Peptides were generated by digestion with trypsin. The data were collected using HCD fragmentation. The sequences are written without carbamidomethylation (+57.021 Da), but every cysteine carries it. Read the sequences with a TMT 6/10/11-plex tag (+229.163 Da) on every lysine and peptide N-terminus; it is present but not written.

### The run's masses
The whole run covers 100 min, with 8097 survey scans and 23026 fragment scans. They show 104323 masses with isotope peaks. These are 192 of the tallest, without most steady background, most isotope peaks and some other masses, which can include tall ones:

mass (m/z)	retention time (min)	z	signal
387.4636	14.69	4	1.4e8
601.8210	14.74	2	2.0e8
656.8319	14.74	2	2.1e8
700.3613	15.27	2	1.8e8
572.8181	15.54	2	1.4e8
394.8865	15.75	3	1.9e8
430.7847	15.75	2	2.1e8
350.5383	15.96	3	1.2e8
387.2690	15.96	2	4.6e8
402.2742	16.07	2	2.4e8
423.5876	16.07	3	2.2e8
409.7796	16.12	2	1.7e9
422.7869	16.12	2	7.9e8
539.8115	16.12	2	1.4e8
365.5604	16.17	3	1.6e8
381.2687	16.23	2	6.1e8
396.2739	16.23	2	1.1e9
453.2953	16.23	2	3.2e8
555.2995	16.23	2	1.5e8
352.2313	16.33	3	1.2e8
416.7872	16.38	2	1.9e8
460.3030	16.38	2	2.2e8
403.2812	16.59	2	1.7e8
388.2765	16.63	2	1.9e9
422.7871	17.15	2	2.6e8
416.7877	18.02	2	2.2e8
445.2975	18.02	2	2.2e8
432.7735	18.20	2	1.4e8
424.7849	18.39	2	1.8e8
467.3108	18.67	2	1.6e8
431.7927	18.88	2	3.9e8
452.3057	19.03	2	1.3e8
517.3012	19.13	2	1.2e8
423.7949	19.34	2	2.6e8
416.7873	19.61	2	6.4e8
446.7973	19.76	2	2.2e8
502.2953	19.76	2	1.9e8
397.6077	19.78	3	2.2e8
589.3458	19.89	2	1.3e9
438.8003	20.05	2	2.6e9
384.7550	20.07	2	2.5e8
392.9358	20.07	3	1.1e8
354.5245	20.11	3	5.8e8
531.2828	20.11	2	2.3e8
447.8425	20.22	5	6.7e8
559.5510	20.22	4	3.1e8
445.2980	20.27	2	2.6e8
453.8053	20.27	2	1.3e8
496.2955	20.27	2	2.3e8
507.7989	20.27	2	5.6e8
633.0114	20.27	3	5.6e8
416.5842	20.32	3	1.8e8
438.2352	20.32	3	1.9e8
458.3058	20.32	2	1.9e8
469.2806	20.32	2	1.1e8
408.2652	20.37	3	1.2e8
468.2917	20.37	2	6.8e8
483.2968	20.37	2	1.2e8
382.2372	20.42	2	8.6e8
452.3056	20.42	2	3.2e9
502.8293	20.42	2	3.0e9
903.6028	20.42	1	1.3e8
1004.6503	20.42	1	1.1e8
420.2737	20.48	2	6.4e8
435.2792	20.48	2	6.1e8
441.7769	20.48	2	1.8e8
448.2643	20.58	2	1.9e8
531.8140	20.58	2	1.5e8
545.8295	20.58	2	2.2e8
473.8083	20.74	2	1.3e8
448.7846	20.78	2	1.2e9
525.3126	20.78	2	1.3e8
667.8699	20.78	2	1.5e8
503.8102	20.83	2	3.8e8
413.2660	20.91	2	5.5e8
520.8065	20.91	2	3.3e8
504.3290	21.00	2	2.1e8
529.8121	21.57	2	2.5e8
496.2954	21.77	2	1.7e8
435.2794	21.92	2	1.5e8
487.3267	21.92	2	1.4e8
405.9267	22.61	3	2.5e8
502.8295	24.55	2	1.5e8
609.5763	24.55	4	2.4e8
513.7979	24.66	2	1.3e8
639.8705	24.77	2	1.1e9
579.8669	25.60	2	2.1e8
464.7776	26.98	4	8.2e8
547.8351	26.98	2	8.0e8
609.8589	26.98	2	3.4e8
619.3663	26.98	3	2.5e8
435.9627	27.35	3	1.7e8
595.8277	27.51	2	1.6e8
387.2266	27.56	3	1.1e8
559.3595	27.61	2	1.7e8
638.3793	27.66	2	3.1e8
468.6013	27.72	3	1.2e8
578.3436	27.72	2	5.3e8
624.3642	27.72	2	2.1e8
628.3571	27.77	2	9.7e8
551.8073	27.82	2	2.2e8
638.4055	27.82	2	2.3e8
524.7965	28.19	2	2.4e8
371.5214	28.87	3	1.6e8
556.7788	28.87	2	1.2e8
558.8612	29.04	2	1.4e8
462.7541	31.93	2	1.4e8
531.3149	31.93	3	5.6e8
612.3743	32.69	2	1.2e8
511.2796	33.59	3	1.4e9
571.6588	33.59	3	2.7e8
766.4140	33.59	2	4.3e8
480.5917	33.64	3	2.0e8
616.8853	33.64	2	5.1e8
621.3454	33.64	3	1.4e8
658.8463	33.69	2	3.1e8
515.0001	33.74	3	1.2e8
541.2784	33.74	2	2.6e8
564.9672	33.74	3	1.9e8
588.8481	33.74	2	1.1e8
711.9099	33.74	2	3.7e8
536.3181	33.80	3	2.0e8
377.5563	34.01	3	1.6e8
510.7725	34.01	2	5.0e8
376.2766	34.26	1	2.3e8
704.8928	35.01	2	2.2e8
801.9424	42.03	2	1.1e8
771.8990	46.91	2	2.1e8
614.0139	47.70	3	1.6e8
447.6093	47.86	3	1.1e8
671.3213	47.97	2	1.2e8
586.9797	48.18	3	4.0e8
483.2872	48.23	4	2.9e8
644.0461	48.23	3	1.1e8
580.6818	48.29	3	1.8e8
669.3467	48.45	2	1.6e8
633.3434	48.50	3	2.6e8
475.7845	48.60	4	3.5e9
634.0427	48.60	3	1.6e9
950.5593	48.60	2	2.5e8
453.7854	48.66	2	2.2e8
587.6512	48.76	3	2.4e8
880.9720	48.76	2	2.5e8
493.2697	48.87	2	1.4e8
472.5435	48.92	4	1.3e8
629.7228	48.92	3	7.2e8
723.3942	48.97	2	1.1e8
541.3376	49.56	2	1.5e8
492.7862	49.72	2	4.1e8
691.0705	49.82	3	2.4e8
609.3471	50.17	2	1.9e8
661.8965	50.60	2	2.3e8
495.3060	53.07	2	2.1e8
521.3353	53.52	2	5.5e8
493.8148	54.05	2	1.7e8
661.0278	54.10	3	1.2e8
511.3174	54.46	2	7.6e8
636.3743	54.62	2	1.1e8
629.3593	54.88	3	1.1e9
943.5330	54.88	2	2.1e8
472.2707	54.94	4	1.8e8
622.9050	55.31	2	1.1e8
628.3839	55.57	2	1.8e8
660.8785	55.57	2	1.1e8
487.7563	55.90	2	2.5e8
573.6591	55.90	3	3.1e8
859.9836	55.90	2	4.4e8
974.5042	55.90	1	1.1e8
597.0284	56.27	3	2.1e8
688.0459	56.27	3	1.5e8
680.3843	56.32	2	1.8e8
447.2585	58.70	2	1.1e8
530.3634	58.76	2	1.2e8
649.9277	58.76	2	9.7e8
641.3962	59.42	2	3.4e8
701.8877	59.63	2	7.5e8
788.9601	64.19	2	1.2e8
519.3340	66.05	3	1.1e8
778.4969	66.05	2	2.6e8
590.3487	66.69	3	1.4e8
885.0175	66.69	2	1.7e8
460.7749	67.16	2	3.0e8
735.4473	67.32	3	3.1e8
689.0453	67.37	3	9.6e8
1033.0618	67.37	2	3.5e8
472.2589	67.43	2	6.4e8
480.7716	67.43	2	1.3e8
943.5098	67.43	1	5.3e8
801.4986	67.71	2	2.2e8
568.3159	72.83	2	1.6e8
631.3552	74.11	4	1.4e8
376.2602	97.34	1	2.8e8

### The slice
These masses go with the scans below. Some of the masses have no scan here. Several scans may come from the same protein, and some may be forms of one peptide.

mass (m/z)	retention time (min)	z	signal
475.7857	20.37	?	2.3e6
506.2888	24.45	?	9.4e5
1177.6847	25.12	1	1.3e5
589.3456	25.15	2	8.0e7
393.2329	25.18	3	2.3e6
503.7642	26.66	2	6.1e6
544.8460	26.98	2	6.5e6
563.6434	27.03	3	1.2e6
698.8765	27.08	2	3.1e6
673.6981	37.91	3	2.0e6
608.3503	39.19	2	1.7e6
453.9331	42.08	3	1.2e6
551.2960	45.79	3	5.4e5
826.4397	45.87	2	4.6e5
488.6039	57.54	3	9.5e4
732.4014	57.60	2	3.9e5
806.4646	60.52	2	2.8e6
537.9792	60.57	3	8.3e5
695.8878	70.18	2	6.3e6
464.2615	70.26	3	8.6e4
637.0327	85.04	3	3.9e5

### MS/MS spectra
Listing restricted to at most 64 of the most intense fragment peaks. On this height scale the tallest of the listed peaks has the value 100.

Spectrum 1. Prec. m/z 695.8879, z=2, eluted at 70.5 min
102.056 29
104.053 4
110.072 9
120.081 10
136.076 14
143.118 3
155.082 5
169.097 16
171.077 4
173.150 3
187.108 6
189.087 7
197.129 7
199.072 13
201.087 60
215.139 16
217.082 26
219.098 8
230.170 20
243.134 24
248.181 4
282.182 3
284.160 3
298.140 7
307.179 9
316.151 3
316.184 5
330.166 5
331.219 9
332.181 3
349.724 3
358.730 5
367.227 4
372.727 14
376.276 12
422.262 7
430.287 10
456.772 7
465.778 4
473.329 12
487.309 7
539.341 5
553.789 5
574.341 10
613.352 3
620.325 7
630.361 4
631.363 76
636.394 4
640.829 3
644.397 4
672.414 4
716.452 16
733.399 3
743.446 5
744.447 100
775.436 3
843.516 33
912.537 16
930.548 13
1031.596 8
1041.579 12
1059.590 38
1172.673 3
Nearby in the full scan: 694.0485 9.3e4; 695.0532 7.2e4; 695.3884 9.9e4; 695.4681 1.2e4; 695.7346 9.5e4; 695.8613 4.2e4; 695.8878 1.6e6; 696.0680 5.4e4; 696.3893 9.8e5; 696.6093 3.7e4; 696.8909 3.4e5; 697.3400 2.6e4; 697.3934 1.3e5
Proposed peptide: TVGSGIVSEIEA (99%)
Assignments: 219.098 is y2 | 332.181 is y3 | 331.219 is b1 | 430.287 is b2 | 487.309 is b3 | 574.341 is b4 | 631.363 is b5 | 744.447 is b6 | 843.516 is b7 | 930.548 is b8 | 1059.590 is b9 | 1172.673 is b10 | 201.087 is y2-18 | 613.352 is b5-18 | 912.537 is b8-18 | 1041.579 is b9-18 | 716.452 is a6 | 1031.596 is a9 | 169.097 is internal-VS-18 | 187.108 is internal-VS | 189.087 is internal-SE-28 | 199.072 is internal-SE-18 | 215.139 is internal-EI-28 | 217.082 is internal-SE | 243.134 is internal-EI | 298.140 is internal-VSE-18 | 316.151 is internal-VSE | 330.166 is internal-SEI | 102.056 is E immonium | 230.170 is intact tag

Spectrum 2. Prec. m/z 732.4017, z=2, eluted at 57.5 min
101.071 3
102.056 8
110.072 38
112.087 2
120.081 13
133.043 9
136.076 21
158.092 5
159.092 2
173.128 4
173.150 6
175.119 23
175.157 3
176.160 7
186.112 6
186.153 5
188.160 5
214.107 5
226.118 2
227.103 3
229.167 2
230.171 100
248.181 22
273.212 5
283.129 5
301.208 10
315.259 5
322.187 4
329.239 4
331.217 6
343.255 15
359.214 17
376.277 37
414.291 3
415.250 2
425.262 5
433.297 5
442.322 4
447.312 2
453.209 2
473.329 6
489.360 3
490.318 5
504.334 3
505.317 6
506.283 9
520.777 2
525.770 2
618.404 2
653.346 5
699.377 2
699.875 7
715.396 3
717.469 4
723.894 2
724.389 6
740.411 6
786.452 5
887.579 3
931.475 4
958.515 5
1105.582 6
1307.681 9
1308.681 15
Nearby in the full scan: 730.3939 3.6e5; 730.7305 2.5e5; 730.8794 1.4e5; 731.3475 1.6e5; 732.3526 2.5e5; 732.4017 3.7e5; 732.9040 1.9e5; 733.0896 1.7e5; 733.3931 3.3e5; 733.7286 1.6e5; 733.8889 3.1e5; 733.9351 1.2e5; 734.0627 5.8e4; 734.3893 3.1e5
Proposed peptide: EFFASYNK (98%)
Assignments: 376.277 is y1 | 490.318 is y2 | 740.411 is y4 | 958.515 is y6 | 1105.582 is y7 | 359.214 is b1 | 506.283 is b2 | 653.346 is b3 | 724.389 is b4 | 331.217 is a1 | 723.894 is precursor-17^2 | 102.056 is E immonium | 120.081 is F immonium | 136.076 is Y immonium | 230.171 is intact tag

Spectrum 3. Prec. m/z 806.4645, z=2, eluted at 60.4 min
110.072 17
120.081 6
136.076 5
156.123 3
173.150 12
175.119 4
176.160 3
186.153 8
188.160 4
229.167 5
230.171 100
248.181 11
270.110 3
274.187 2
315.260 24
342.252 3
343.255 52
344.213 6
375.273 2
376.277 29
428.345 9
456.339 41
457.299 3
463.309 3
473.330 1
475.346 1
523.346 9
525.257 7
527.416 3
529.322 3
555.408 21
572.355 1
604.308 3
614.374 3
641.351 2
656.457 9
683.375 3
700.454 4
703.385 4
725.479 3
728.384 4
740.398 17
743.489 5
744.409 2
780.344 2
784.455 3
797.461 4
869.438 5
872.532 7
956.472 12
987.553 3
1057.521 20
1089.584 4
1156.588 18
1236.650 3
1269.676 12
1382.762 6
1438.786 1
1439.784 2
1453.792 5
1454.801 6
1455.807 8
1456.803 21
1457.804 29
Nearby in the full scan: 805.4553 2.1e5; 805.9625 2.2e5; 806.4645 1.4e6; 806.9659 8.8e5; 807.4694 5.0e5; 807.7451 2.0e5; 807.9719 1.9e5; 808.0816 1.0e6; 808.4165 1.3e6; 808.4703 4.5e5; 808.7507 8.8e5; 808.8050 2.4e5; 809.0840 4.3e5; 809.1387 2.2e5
Proposed peptide: LIVTSEGCFK (99%)
Assignments: 376.277 is y1 | 523.346 is y2 | 683.375 is y3 | 740.398 is y4 | 869.438 is y5 | 956.472 is y6 | 1057.521 is y7 | 1156.588 is y8 | 1269.676 is y9 | 343.255 is b1 | 456.339 is b2 | 555.408 is b3 | 656.457 is b4 | 743.489 is b5 | 872.532 is b6 | 1089.584 is b8 | 1236.650 is b9 | 725.479 is b5-18 | 315.260 is a1 | 428.345 is a2 | 527.416 is a3 | 797.461 is precursor-18^2 | 120.081 is F immonium | 230.171 is intact tag

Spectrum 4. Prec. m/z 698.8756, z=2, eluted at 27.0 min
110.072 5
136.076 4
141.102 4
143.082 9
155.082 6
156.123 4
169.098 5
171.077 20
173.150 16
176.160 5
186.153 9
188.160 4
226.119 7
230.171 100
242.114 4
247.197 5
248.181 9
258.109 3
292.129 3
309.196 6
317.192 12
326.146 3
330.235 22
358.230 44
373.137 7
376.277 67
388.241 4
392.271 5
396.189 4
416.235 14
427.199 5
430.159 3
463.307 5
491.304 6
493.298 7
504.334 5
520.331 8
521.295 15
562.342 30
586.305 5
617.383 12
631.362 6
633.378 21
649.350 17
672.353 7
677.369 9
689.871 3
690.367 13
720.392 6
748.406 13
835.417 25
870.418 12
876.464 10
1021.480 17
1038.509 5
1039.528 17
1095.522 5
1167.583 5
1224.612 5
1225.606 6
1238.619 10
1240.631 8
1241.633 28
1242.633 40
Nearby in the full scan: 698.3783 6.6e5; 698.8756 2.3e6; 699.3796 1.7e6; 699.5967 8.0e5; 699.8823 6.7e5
Proposed peptide: QYQADADK (99%)
Assignments: 376.277 is y1 | 491.304 is y2 | 562.342 is y3 | 677.369 is y4 | 748.406 is y5 | 876.464 is y6 | 1039.528 is y7 | 358.230 is b1 | 521.295 is b2 | 649.350 is b3 | 720.392 is b4 | 835.417 is b5 | 1021.480 is b7 | 330.235 is a1 | 493.298 is a2 | 689.871 is precursor-18^2 | 690.367 is precursor-17^2 | 258.109 is internal-ADA | 292.129 is internal-YQ | 373.137 is internal-ADAD | 136.076 is Y immonium | 230.171 is intact tag

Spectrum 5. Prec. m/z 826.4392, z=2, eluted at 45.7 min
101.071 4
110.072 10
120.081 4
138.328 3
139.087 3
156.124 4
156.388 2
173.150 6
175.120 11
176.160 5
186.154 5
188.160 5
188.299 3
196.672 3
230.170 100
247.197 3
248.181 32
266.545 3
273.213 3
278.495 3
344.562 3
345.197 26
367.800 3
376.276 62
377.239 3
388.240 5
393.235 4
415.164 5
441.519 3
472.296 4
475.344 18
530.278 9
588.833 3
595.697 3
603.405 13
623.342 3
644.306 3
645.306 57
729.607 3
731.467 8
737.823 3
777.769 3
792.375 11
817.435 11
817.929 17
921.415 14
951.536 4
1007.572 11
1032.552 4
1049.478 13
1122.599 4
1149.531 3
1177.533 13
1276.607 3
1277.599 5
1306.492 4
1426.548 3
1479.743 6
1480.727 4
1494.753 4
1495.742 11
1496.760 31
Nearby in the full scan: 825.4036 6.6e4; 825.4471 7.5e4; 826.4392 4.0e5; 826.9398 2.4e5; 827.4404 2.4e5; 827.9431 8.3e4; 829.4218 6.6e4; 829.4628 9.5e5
Proposed peptide: DANDFEQQVK (99%)
Assignments: 376.276 is y1 | 475.344 is y2 | 603.405 is y3 | 731.467 is y4 | 1007.572 is y6 | 1122.599 is y7 | 345.197 is b1 | 530.278 is b3 | 645.306 is b4 | 792.375 is b5 | 921.415 is b6 | 1049.478 is b7 | 1177.533 is b8 | 1276.607 is b9 | 388.240 is a2 | 817.435 is precursor-18^2 | 817.929 is precursor-17^2 | 101.071 is Q immonium | 120.081 is F immonium | 230.170 is intact tag

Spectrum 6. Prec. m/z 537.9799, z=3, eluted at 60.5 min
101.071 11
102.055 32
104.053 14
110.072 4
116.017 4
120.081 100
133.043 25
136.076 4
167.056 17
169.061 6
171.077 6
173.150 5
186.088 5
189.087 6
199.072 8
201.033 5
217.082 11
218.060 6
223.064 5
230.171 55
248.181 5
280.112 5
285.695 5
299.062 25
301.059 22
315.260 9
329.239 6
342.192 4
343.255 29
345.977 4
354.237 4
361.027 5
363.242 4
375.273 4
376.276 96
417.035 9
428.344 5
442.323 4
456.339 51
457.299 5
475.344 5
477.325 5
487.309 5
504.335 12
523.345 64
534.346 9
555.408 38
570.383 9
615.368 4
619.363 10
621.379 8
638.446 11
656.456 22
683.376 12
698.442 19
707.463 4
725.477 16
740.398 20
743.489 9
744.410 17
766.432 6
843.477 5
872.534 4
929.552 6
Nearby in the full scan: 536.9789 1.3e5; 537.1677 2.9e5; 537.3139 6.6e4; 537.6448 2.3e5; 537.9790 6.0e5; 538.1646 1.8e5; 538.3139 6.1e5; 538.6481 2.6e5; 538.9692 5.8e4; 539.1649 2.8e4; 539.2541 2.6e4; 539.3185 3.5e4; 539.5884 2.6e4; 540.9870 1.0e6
The same neutral mass as scan 3, at another charge and at about the same time. Shared peaks include that scan's b3, b4, b5, b6, y1, y2, y3 and y4.
Proposed peptide: LIVTSEGCFK (99%)
Assignments: 376.276 is y1 | 523.345 is y2 | 683.376 is y3 | 342.192 is y3^2 | 740.398 is y4 | 343.255 is b1 | 456.339 is b2 | 555.408 is b3 | 656.456 is b4 | 743.489 is b5 | 872.534 is b6 | 929.552 is b7 | 638.446 is b4-18 | 725.477 is b5-18 | 315.260 is a1 | 428.344 is a2 | 171.077 is internal-TS-18 | 189.087 is internal-TS | 199.072 is internal-SE-18 | 217.082 is internal-SE | 218.060 is internal-GC | 102.055 is E immonium | 120.081 is F immonium | 133.043 is C(cam) immonium | 230.171 is intact tag

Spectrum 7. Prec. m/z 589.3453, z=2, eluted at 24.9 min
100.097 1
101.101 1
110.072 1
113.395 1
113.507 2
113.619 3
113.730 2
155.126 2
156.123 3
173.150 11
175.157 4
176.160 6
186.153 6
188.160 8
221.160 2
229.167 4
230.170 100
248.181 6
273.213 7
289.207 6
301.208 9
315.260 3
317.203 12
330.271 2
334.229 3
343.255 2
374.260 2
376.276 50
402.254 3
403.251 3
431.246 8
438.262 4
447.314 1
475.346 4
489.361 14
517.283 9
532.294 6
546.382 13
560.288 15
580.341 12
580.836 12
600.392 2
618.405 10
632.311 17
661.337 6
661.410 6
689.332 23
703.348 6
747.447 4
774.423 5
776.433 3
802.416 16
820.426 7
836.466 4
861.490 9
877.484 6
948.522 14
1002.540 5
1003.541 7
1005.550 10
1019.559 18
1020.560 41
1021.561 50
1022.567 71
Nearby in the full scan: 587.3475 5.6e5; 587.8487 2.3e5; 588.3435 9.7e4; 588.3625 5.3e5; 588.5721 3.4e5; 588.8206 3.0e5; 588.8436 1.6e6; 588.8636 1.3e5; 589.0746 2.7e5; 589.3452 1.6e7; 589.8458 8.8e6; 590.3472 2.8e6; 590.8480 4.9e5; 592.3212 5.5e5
Proposed peptide: ATDDAVK (99%)
Assignments: 376.276 is y1 | 475.346 is y2 | 546.382 is y3 | 661.410 is y4 | 776.433 is y5 | 877.484 is y6 | 301.208 is b1 | 402.254 is b2 | 517.283 is b3 | 632.311 is b4 | 703.348 is b5 | 802.416 is b6 | 273.213 is a1 | 374.260 is a2 | 774.423 is a6 | 580.341 is precursor-18^2 | 580.836 is precursor-17^2 | 230.170 is intact tag

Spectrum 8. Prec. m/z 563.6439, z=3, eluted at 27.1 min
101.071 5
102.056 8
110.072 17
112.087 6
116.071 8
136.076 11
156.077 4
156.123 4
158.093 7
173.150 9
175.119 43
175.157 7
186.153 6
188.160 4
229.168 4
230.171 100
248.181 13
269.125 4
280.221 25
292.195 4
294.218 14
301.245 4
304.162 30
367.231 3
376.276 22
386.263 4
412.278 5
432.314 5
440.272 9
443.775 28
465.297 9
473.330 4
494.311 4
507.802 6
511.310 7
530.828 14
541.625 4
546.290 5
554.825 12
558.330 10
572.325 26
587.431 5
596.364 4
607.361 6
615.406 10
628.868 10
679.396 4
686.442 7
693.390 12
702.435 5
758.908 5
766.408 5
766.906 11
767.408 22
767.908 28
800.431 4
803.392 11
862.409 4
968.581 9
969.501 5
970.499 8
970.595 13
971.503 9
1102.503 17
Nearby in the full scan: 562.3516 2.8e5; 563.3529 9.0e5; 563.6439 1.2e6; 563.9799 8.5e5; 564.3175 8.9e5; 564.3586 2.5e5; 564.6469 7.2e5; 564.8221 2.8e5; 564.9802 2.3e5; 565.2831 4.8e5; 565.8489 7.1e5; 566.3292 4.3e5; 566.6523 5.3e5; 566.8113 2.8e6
Proposed peptide: KPSDQEIEER (90%)
Assignments: 175.119 is y1 | 304.162 is y2 | 546.290 is y4 | 803.392 is y6 | 1102.503 is y9 | 587.431 is b1 | 294.218 is b1^2 | 386.263 is b3^2 | 443.775 is b4^2 | 507.802 is b5^2 | 572.325 is b6^2 | 628.868 is b7^2 | 693.390 is b8^2 | 158.093 is y1-17 | 101.071 is Q immonium | 102.056 is E immonium | 112.087 is R-17 immonium | 230.171 is intact tag

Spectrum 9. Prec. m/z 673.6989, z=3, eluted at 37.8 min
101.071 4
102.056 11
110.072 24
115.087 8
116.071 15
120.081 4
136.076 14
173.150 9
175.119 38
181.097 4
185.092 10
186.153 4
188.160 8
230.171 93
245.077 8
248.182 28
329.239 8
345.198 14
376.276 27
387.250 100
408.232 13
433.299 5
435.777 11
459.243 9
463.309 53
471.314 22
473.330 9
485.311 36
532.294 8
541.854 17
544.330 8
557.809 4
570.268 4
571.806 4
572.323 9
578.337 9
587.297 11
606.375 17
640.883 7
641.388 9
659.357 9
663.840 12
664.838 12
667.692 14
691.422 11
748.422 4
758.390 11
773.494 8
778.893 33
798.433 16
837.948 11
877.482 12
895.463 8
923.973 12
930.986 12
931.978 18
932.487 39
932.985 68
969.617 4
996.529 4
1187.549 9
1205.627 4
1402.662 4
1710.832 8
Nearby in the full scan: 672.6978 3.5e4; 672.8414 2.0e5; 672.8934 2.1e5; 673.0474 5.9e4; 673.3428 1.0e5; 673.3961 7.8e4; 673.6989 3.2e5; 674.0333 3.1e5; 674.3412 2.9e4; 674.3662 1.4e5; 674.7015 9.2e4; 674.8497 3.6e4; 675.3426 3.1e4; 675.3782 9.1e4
Proposed peptide: DNISRPTEGELDSK (99%)
Assignments: 376.276 is y1 | 463.309 is y2 | 578.337 is y3 | 691.422 is y4 | 877.482 is y6 | 837.948 is y13^2 | 345.198 is b1 | 459.243 is b2 | 572.323 is b3 | 659.357 is b4 | 408.232 is b5^2 | 571.806 is b8^2 | 664.838 is b10^2 | 778.893 is b12^2 | 798.433 is b5-17 | 996.529 is b7-17 | 544.330 is a3 | 667.692 is precursor-18^3 | 102.056 is E immonium | 230.171 is intact tag

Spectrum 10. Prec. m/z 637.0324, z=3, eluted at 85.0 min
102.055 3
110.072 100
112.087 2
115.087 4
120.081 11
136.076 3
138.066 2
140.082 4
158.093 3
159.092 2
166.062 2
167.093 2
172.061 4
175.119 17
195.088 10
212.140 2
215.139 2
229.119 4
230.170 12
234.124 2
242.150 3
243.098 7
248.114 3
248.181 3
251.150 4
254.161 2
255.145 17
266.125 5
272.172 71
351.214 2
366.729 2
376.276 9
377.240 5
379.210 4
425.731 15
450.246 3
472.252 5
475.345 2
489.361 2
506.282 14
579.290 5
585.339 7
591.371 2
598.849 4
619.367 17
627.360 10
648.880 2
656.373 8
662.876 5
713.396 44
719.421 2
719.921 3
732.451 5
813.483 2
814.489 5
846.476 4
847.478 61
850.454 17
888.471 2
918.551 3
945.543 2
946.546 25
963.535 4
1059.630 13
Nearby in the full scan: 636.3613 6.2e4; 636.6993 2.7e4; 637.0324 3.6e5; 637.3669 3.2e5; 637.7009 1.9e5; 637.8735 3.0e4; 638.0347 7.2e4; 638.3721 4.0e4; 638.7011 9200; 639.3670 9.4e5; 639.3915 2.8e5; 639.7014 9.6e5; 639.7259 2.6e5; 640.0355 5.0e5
Proposed peptide: FEILDVLHGAIAEPR (99%)
Assignments: 175.119 is y1 | 272.172 is y2 | 472.252 is y4 | 585.339 is y5 | 656.373 is y6 | 713.396 is y7 | 850.454 is y8 | 425.731 is y8^2 | 963.535 is y9 | 377.240 is b1 | 506.282 is b2 | 619.367 is b3 | 732.451 is b4 | 847.478 is b5 | 946.546 is b6 | 1059.630 is b7 | 598.849 is b8^2 | 627.360 is b9^2 | 662.876 is b10^2 | 719.421 is b11^2 | 158.093 is y1-17 | 254.161 is y2-18 | 255.145 is y2-17 | 591.371 is a3 | 918.551 is a6 | 167.093 is internal-HG-28 | 195.088 is internal-HG | 229.119 is internal-LD | 242.150 is internal-GAI | 251.150 is internal-LH | 266.125 is internal-HGA | 379.210 is internal-LHGA | 102.055 is E immonium | 110.072 is H immonium | 112.087 is R-17 immonium | 120.081 is F immonium | 230.170 is intact tag | 719.921 is b11^2+i

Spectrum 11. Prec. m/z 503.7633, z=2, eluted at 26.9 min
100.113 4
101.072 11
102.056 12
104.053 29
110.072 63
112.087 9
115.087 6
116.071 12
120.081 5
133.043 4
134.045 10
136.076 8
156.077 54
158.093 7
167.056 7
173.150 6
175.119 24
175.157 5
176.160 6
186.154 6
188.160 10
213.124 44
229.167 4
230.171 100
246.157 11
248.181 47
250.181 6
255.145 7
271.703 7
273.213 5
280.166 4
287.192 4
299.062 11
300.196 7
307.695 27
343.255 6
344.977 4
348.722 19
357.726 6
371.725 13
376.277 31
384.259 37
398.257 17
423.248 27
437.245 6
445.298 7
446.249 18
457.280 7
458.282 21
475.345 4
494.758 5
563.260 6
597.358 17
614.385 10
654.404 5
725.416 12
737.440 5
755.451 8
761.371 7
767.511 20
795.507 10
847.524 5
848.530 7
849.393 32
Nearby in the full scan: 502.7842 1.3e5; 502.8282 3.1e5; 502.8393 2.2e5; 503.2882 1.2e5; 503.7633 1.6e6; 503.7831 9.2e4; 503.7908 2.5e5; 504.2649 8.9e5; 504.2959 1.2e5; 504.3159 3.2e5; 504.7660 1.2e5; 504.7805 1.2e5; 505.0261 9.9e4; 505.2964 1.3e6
Proposed peptide: VDGMEAR (90%)
Assignments: 175.119 is y1 | 246.157 is y2 | 563.260 is y5 | 761.371 is b5 | 158.093 is y1-17 | 494.758 is precursor-18^2 | 102.056 is E immonium | 104.053 is M immonium | 112.087 is R-17 immonium | 230.171 is intact tag

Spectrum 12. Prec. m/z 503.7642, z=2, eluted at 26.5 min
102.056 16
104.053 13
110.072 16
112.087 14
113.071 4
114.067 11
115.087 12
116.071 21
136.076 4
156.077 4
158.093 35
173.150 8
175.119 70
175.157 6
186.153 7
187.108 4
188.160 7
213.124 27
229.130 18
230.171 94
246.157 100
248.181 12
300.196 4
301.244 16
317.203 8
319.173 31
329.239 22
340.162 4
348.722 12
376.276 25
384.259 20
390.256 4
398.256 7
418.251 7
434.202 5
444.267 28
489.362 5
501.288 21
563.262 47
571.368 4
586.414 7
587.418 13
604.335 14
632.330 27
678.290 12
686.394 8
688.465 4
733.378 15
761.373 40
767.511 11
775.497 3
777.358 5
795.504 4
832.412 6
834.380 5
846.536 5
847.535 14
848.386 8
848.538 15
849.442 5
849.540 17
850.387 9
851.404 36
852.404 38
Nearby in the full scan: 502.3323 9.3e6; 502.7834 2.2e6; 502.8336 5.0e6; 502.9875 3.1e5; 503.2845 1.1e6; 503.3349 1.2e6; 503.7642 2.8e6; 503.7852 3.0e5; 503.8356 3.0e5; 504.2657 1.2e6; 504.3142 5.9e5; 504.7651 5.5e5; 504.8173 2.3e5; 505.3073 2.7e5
Same precursor as scan 11 and at about the same time. Shared peaks include scan 11's b5, y1, y2 and y5.
Proposed peptide: VDGMEAR (99%)
Assignments: 175.119 is y1 | 246.157 is y2 | 563.262 is y5 | 678.290 is y6 | 329.239 is b1 | 444.267 is b2 | 501.288 is b3 | 632.330 is b4 | 761.373 is b5 | 832.412 is b6 | 158.093 is y1-17 | 229.130 is y2-17 | 301.244 is a1 | 604.335 is a4 | 733.378 is a5 | 102.056 is E immonium | 104.053 is M immonium | 112.087 is R-17 immonium | 230.171 is intact tag

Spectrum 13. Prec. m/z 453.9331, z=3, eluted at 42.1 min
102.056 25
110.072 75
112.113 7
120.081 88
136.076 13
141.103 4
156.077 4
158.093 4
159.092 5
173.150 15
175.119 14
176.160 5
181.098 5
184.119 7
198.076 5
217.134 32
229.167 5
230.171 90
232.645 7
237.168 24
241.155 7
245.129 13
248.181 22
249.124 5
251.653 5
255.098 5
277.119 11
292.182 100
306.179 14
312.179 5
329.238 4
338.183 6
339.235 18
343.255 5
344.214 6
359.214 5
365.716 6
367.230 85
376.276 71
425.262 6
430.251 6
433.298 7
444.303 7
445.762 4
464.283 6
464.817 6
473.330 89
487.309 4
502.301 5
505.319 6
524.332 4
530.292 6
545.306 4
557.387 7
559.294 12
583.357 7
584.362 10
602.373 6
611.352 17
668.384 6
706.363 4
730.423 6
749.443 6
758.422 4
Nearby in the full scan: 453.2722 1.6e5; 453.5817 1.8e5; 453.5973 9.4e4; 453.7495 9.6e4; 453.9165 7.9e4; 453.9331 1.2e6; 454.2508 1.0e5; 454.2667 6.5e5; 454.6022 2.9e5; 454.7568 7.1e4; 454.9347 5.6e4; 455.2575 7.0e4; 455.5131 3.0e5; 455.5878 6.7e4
Proposed peptide: HPFFEPK (99%)
Assignments: 376.276 is y1 | 473.330 is y2 | 237.168 is y2^2 | 602.373 is y3 | 749.443 is y4 | 367.230 is b1 | 184.119 is b1^2 | 464.283 is b2 | 232.645 is b2^2 | 611.352 is b3 | 306.179 is b3^2 | 758.422 is b4 | 584.362 is y3-18 | 339.235 is a1 | 583.357 is a3 | 730.423 is a4 | 217.134 is internal-PF-28 | 245.129 is internal-PF | 249.124 is internal-FE-28 | 277.119 is internal-FE | 102.056 is E immonium | 110.072 is H immonium | 120.081 is F immonium | 230.171 is intact tag

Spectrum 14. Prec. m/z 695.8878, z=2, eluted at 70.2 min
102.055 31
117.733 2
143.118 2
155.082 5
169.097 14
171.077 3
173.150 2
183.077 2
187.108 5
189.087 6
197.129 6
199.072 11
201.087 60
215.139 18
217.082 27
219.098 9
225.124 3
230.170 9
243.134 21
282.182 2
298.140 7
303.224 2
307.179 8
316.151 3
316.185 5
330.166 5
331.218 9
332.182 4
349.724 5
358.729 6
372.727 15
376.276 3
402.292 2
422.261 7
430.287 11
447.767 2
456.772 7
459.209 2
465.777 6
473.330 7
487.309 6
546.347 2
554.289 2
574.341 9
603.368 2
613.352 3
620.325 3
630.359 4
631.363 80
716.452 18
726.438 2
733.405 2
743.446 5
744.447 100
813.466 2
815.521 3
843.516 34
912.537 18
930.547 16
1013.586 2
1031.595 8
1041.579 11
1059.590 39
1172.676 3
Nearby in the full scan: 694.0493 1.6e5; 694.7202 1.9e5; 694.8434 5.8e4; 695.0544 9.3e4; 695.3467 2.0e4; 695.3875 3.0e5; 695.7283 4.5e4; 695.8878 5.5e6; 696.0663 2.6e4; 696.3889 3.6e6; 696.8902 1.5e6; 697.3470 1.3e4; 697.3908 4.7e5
Same precursor as scan 1 and at about the same time. Shared peaks include scan 1's b5, b6, b7, b8, b9, b10, y2 and y3.
Proposed peptide: TVGSGIVSEIEA (99%)
Assignments: 219.098 is y2 | 332.182 is y3 | 331.218 is b1 | 430.287 is b2 | 487.309 is b3 | 574.341 is b4 | 631.363 is b5 | 744.447 is b6 | 843.516 is b7 | 930.547 is b8 | 1059.590 is b9 | 1172.676 is b10 | 201.087 is y2-18 | 613.352 is b5-18 | 726.438 is b6-18 | 912.537 is b8-18 | 1041.579 is b9-18 | 303.224 is a1 | 402.292 is a2 | 546.347 is a4 | 603.368 is a5 | 716.452 is a6 | 815.521 is a7 | 1031.595 is a9 | 169.097 is internal-VS-18 | 187.108 is internal-VS | 189.087 is internal-SE-28 | 199.072 is internal-SE-18 | 215.139 is internal-EI-28 | 217.082 is internal-SE | 225.124 is internal-EI-18 | 243.134 is internal-EI | 298.140 is internal-VSE-18 | 316.151 is internal-VSE | 330.166 is internal-SEI | 459.209 is internal-SEIE | 102.055 is E immonium | 230.170 is intact tag

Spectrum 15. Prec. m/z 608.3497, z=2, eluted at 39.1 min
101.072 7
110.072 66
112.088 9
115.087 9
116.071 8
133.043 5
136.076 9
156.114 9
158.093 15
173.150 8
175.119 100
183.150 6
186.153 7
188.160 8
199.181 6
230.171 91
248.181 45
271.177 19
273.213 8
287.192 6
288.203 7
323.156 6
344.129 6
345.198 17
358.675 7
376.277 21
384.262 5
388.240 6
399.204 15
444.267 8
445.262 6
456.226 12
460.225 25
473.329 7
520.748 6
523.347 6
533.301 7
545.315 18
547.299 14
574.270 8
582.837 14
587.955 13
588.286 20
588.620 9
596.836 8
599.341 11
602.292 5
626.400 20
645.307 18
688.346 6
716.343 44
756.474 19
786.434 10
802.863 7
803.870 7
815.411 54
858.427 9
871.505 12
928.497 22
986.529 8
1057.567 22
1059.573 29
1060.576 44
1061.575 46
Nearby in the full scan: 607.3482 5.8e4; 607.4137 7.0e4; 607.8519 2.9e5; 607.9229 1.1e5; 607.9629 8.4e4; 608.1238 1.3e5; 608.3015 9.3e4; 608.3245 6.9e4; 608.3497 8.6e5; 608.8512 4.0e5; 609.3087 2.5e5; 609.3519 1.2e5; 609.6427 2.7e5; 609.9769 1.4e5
Proposed peptide: DDNAAVIIR (99%)
Assignments: 175.119 is y1 | 288.203 is y2 | 756.474 is y7 | 871.505 is y8 | 345.198 is b1 | 460.225 is b2 | 574.270 is b3 | 645.307 is b4 | 716.343 is b5 | 815.411 is b6 | 928.497 is b7 | 158.093 is y1-17 | 271.177 is y2-17 | 384.262 is y3-17 | 688.346 is a5 | 599.341 is precursor-18^2 | 112.088 is R-17 immonium | 230.171 is intact tag

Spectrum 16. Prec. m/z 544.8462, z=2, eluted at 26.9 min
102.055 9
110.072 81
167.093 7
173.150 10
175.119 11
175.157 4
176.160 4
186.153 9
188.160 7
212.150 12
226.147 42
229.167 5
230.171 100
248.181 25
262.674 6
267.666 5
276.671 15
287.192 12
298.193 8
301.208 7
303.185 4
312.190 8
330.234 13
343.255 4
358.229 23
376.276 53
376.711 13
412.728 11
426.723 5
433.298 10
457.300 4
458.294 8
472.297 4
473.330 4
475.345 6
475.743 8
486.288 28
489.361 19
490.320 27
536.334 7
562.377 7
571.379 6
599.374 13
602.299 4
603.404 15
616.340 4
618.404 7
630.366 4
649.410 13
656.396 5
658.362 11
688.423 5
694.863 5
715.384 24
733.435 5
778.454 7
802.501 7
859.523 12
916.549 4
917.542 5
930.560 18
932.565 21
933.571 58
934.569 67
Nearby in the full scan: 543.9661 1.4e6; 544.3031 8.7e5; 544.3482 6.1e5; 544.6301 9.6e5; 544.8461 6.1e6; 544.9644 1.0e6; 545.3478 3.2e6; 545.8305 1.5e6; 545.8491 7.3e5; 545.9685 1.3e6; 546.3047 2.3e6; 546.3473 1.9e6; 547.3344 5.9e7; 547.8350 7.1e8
Proposed peptide: GAQLGGK (99%)
Assignments: 376.276 is y1 | 433.298 is y2 | 490.320 is y3 | 603.404 is y4 | 802.501 is y6 | 287.192 is b1 | 358.229 is b2 | 486.288 is b3 | 599.374 is b4 | 656.396 is b5 | 330.234 is a2 | 458.294 is a3 | 571.379 is a4 | 536.334 is precursor-17^2 | 230.171 is intact tag

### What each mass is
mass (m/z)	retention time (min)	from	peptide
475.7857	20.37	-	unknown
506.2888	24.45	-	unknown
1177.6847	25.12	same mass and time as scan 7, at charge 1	ATDDAVK
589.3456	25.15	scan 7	ATDDAVK
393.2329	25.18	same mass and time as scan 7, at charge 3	ATDDAVK
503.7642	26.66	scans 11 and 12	VDGMEAR
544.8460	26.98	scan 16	GAQLGGK
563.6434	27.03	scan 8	KPSDQEIEER
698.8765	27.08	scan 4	QYQADADK
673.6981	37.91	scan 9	DNISRPTEGELDSK
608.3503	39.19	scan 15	DDNAAVIIR
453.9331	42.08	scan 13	HPFFEPK
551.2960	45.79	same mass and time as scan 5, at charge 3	DANDFEQQVK
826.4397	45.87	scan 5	DANDFEQQVK
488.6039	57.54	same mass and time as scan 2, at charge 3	EFFASYNK
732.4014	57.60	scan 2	EFFASYNK
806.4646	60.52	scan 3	LIVTSEGCFK
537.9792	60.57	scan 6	LIVTSEGCFK
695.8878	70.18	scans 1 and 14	TVGSGIVSEIEA
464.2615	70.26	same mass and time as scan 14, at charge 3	TVGSGIVSEIEA
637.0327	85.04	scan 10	FEILDVLHGAIAEPR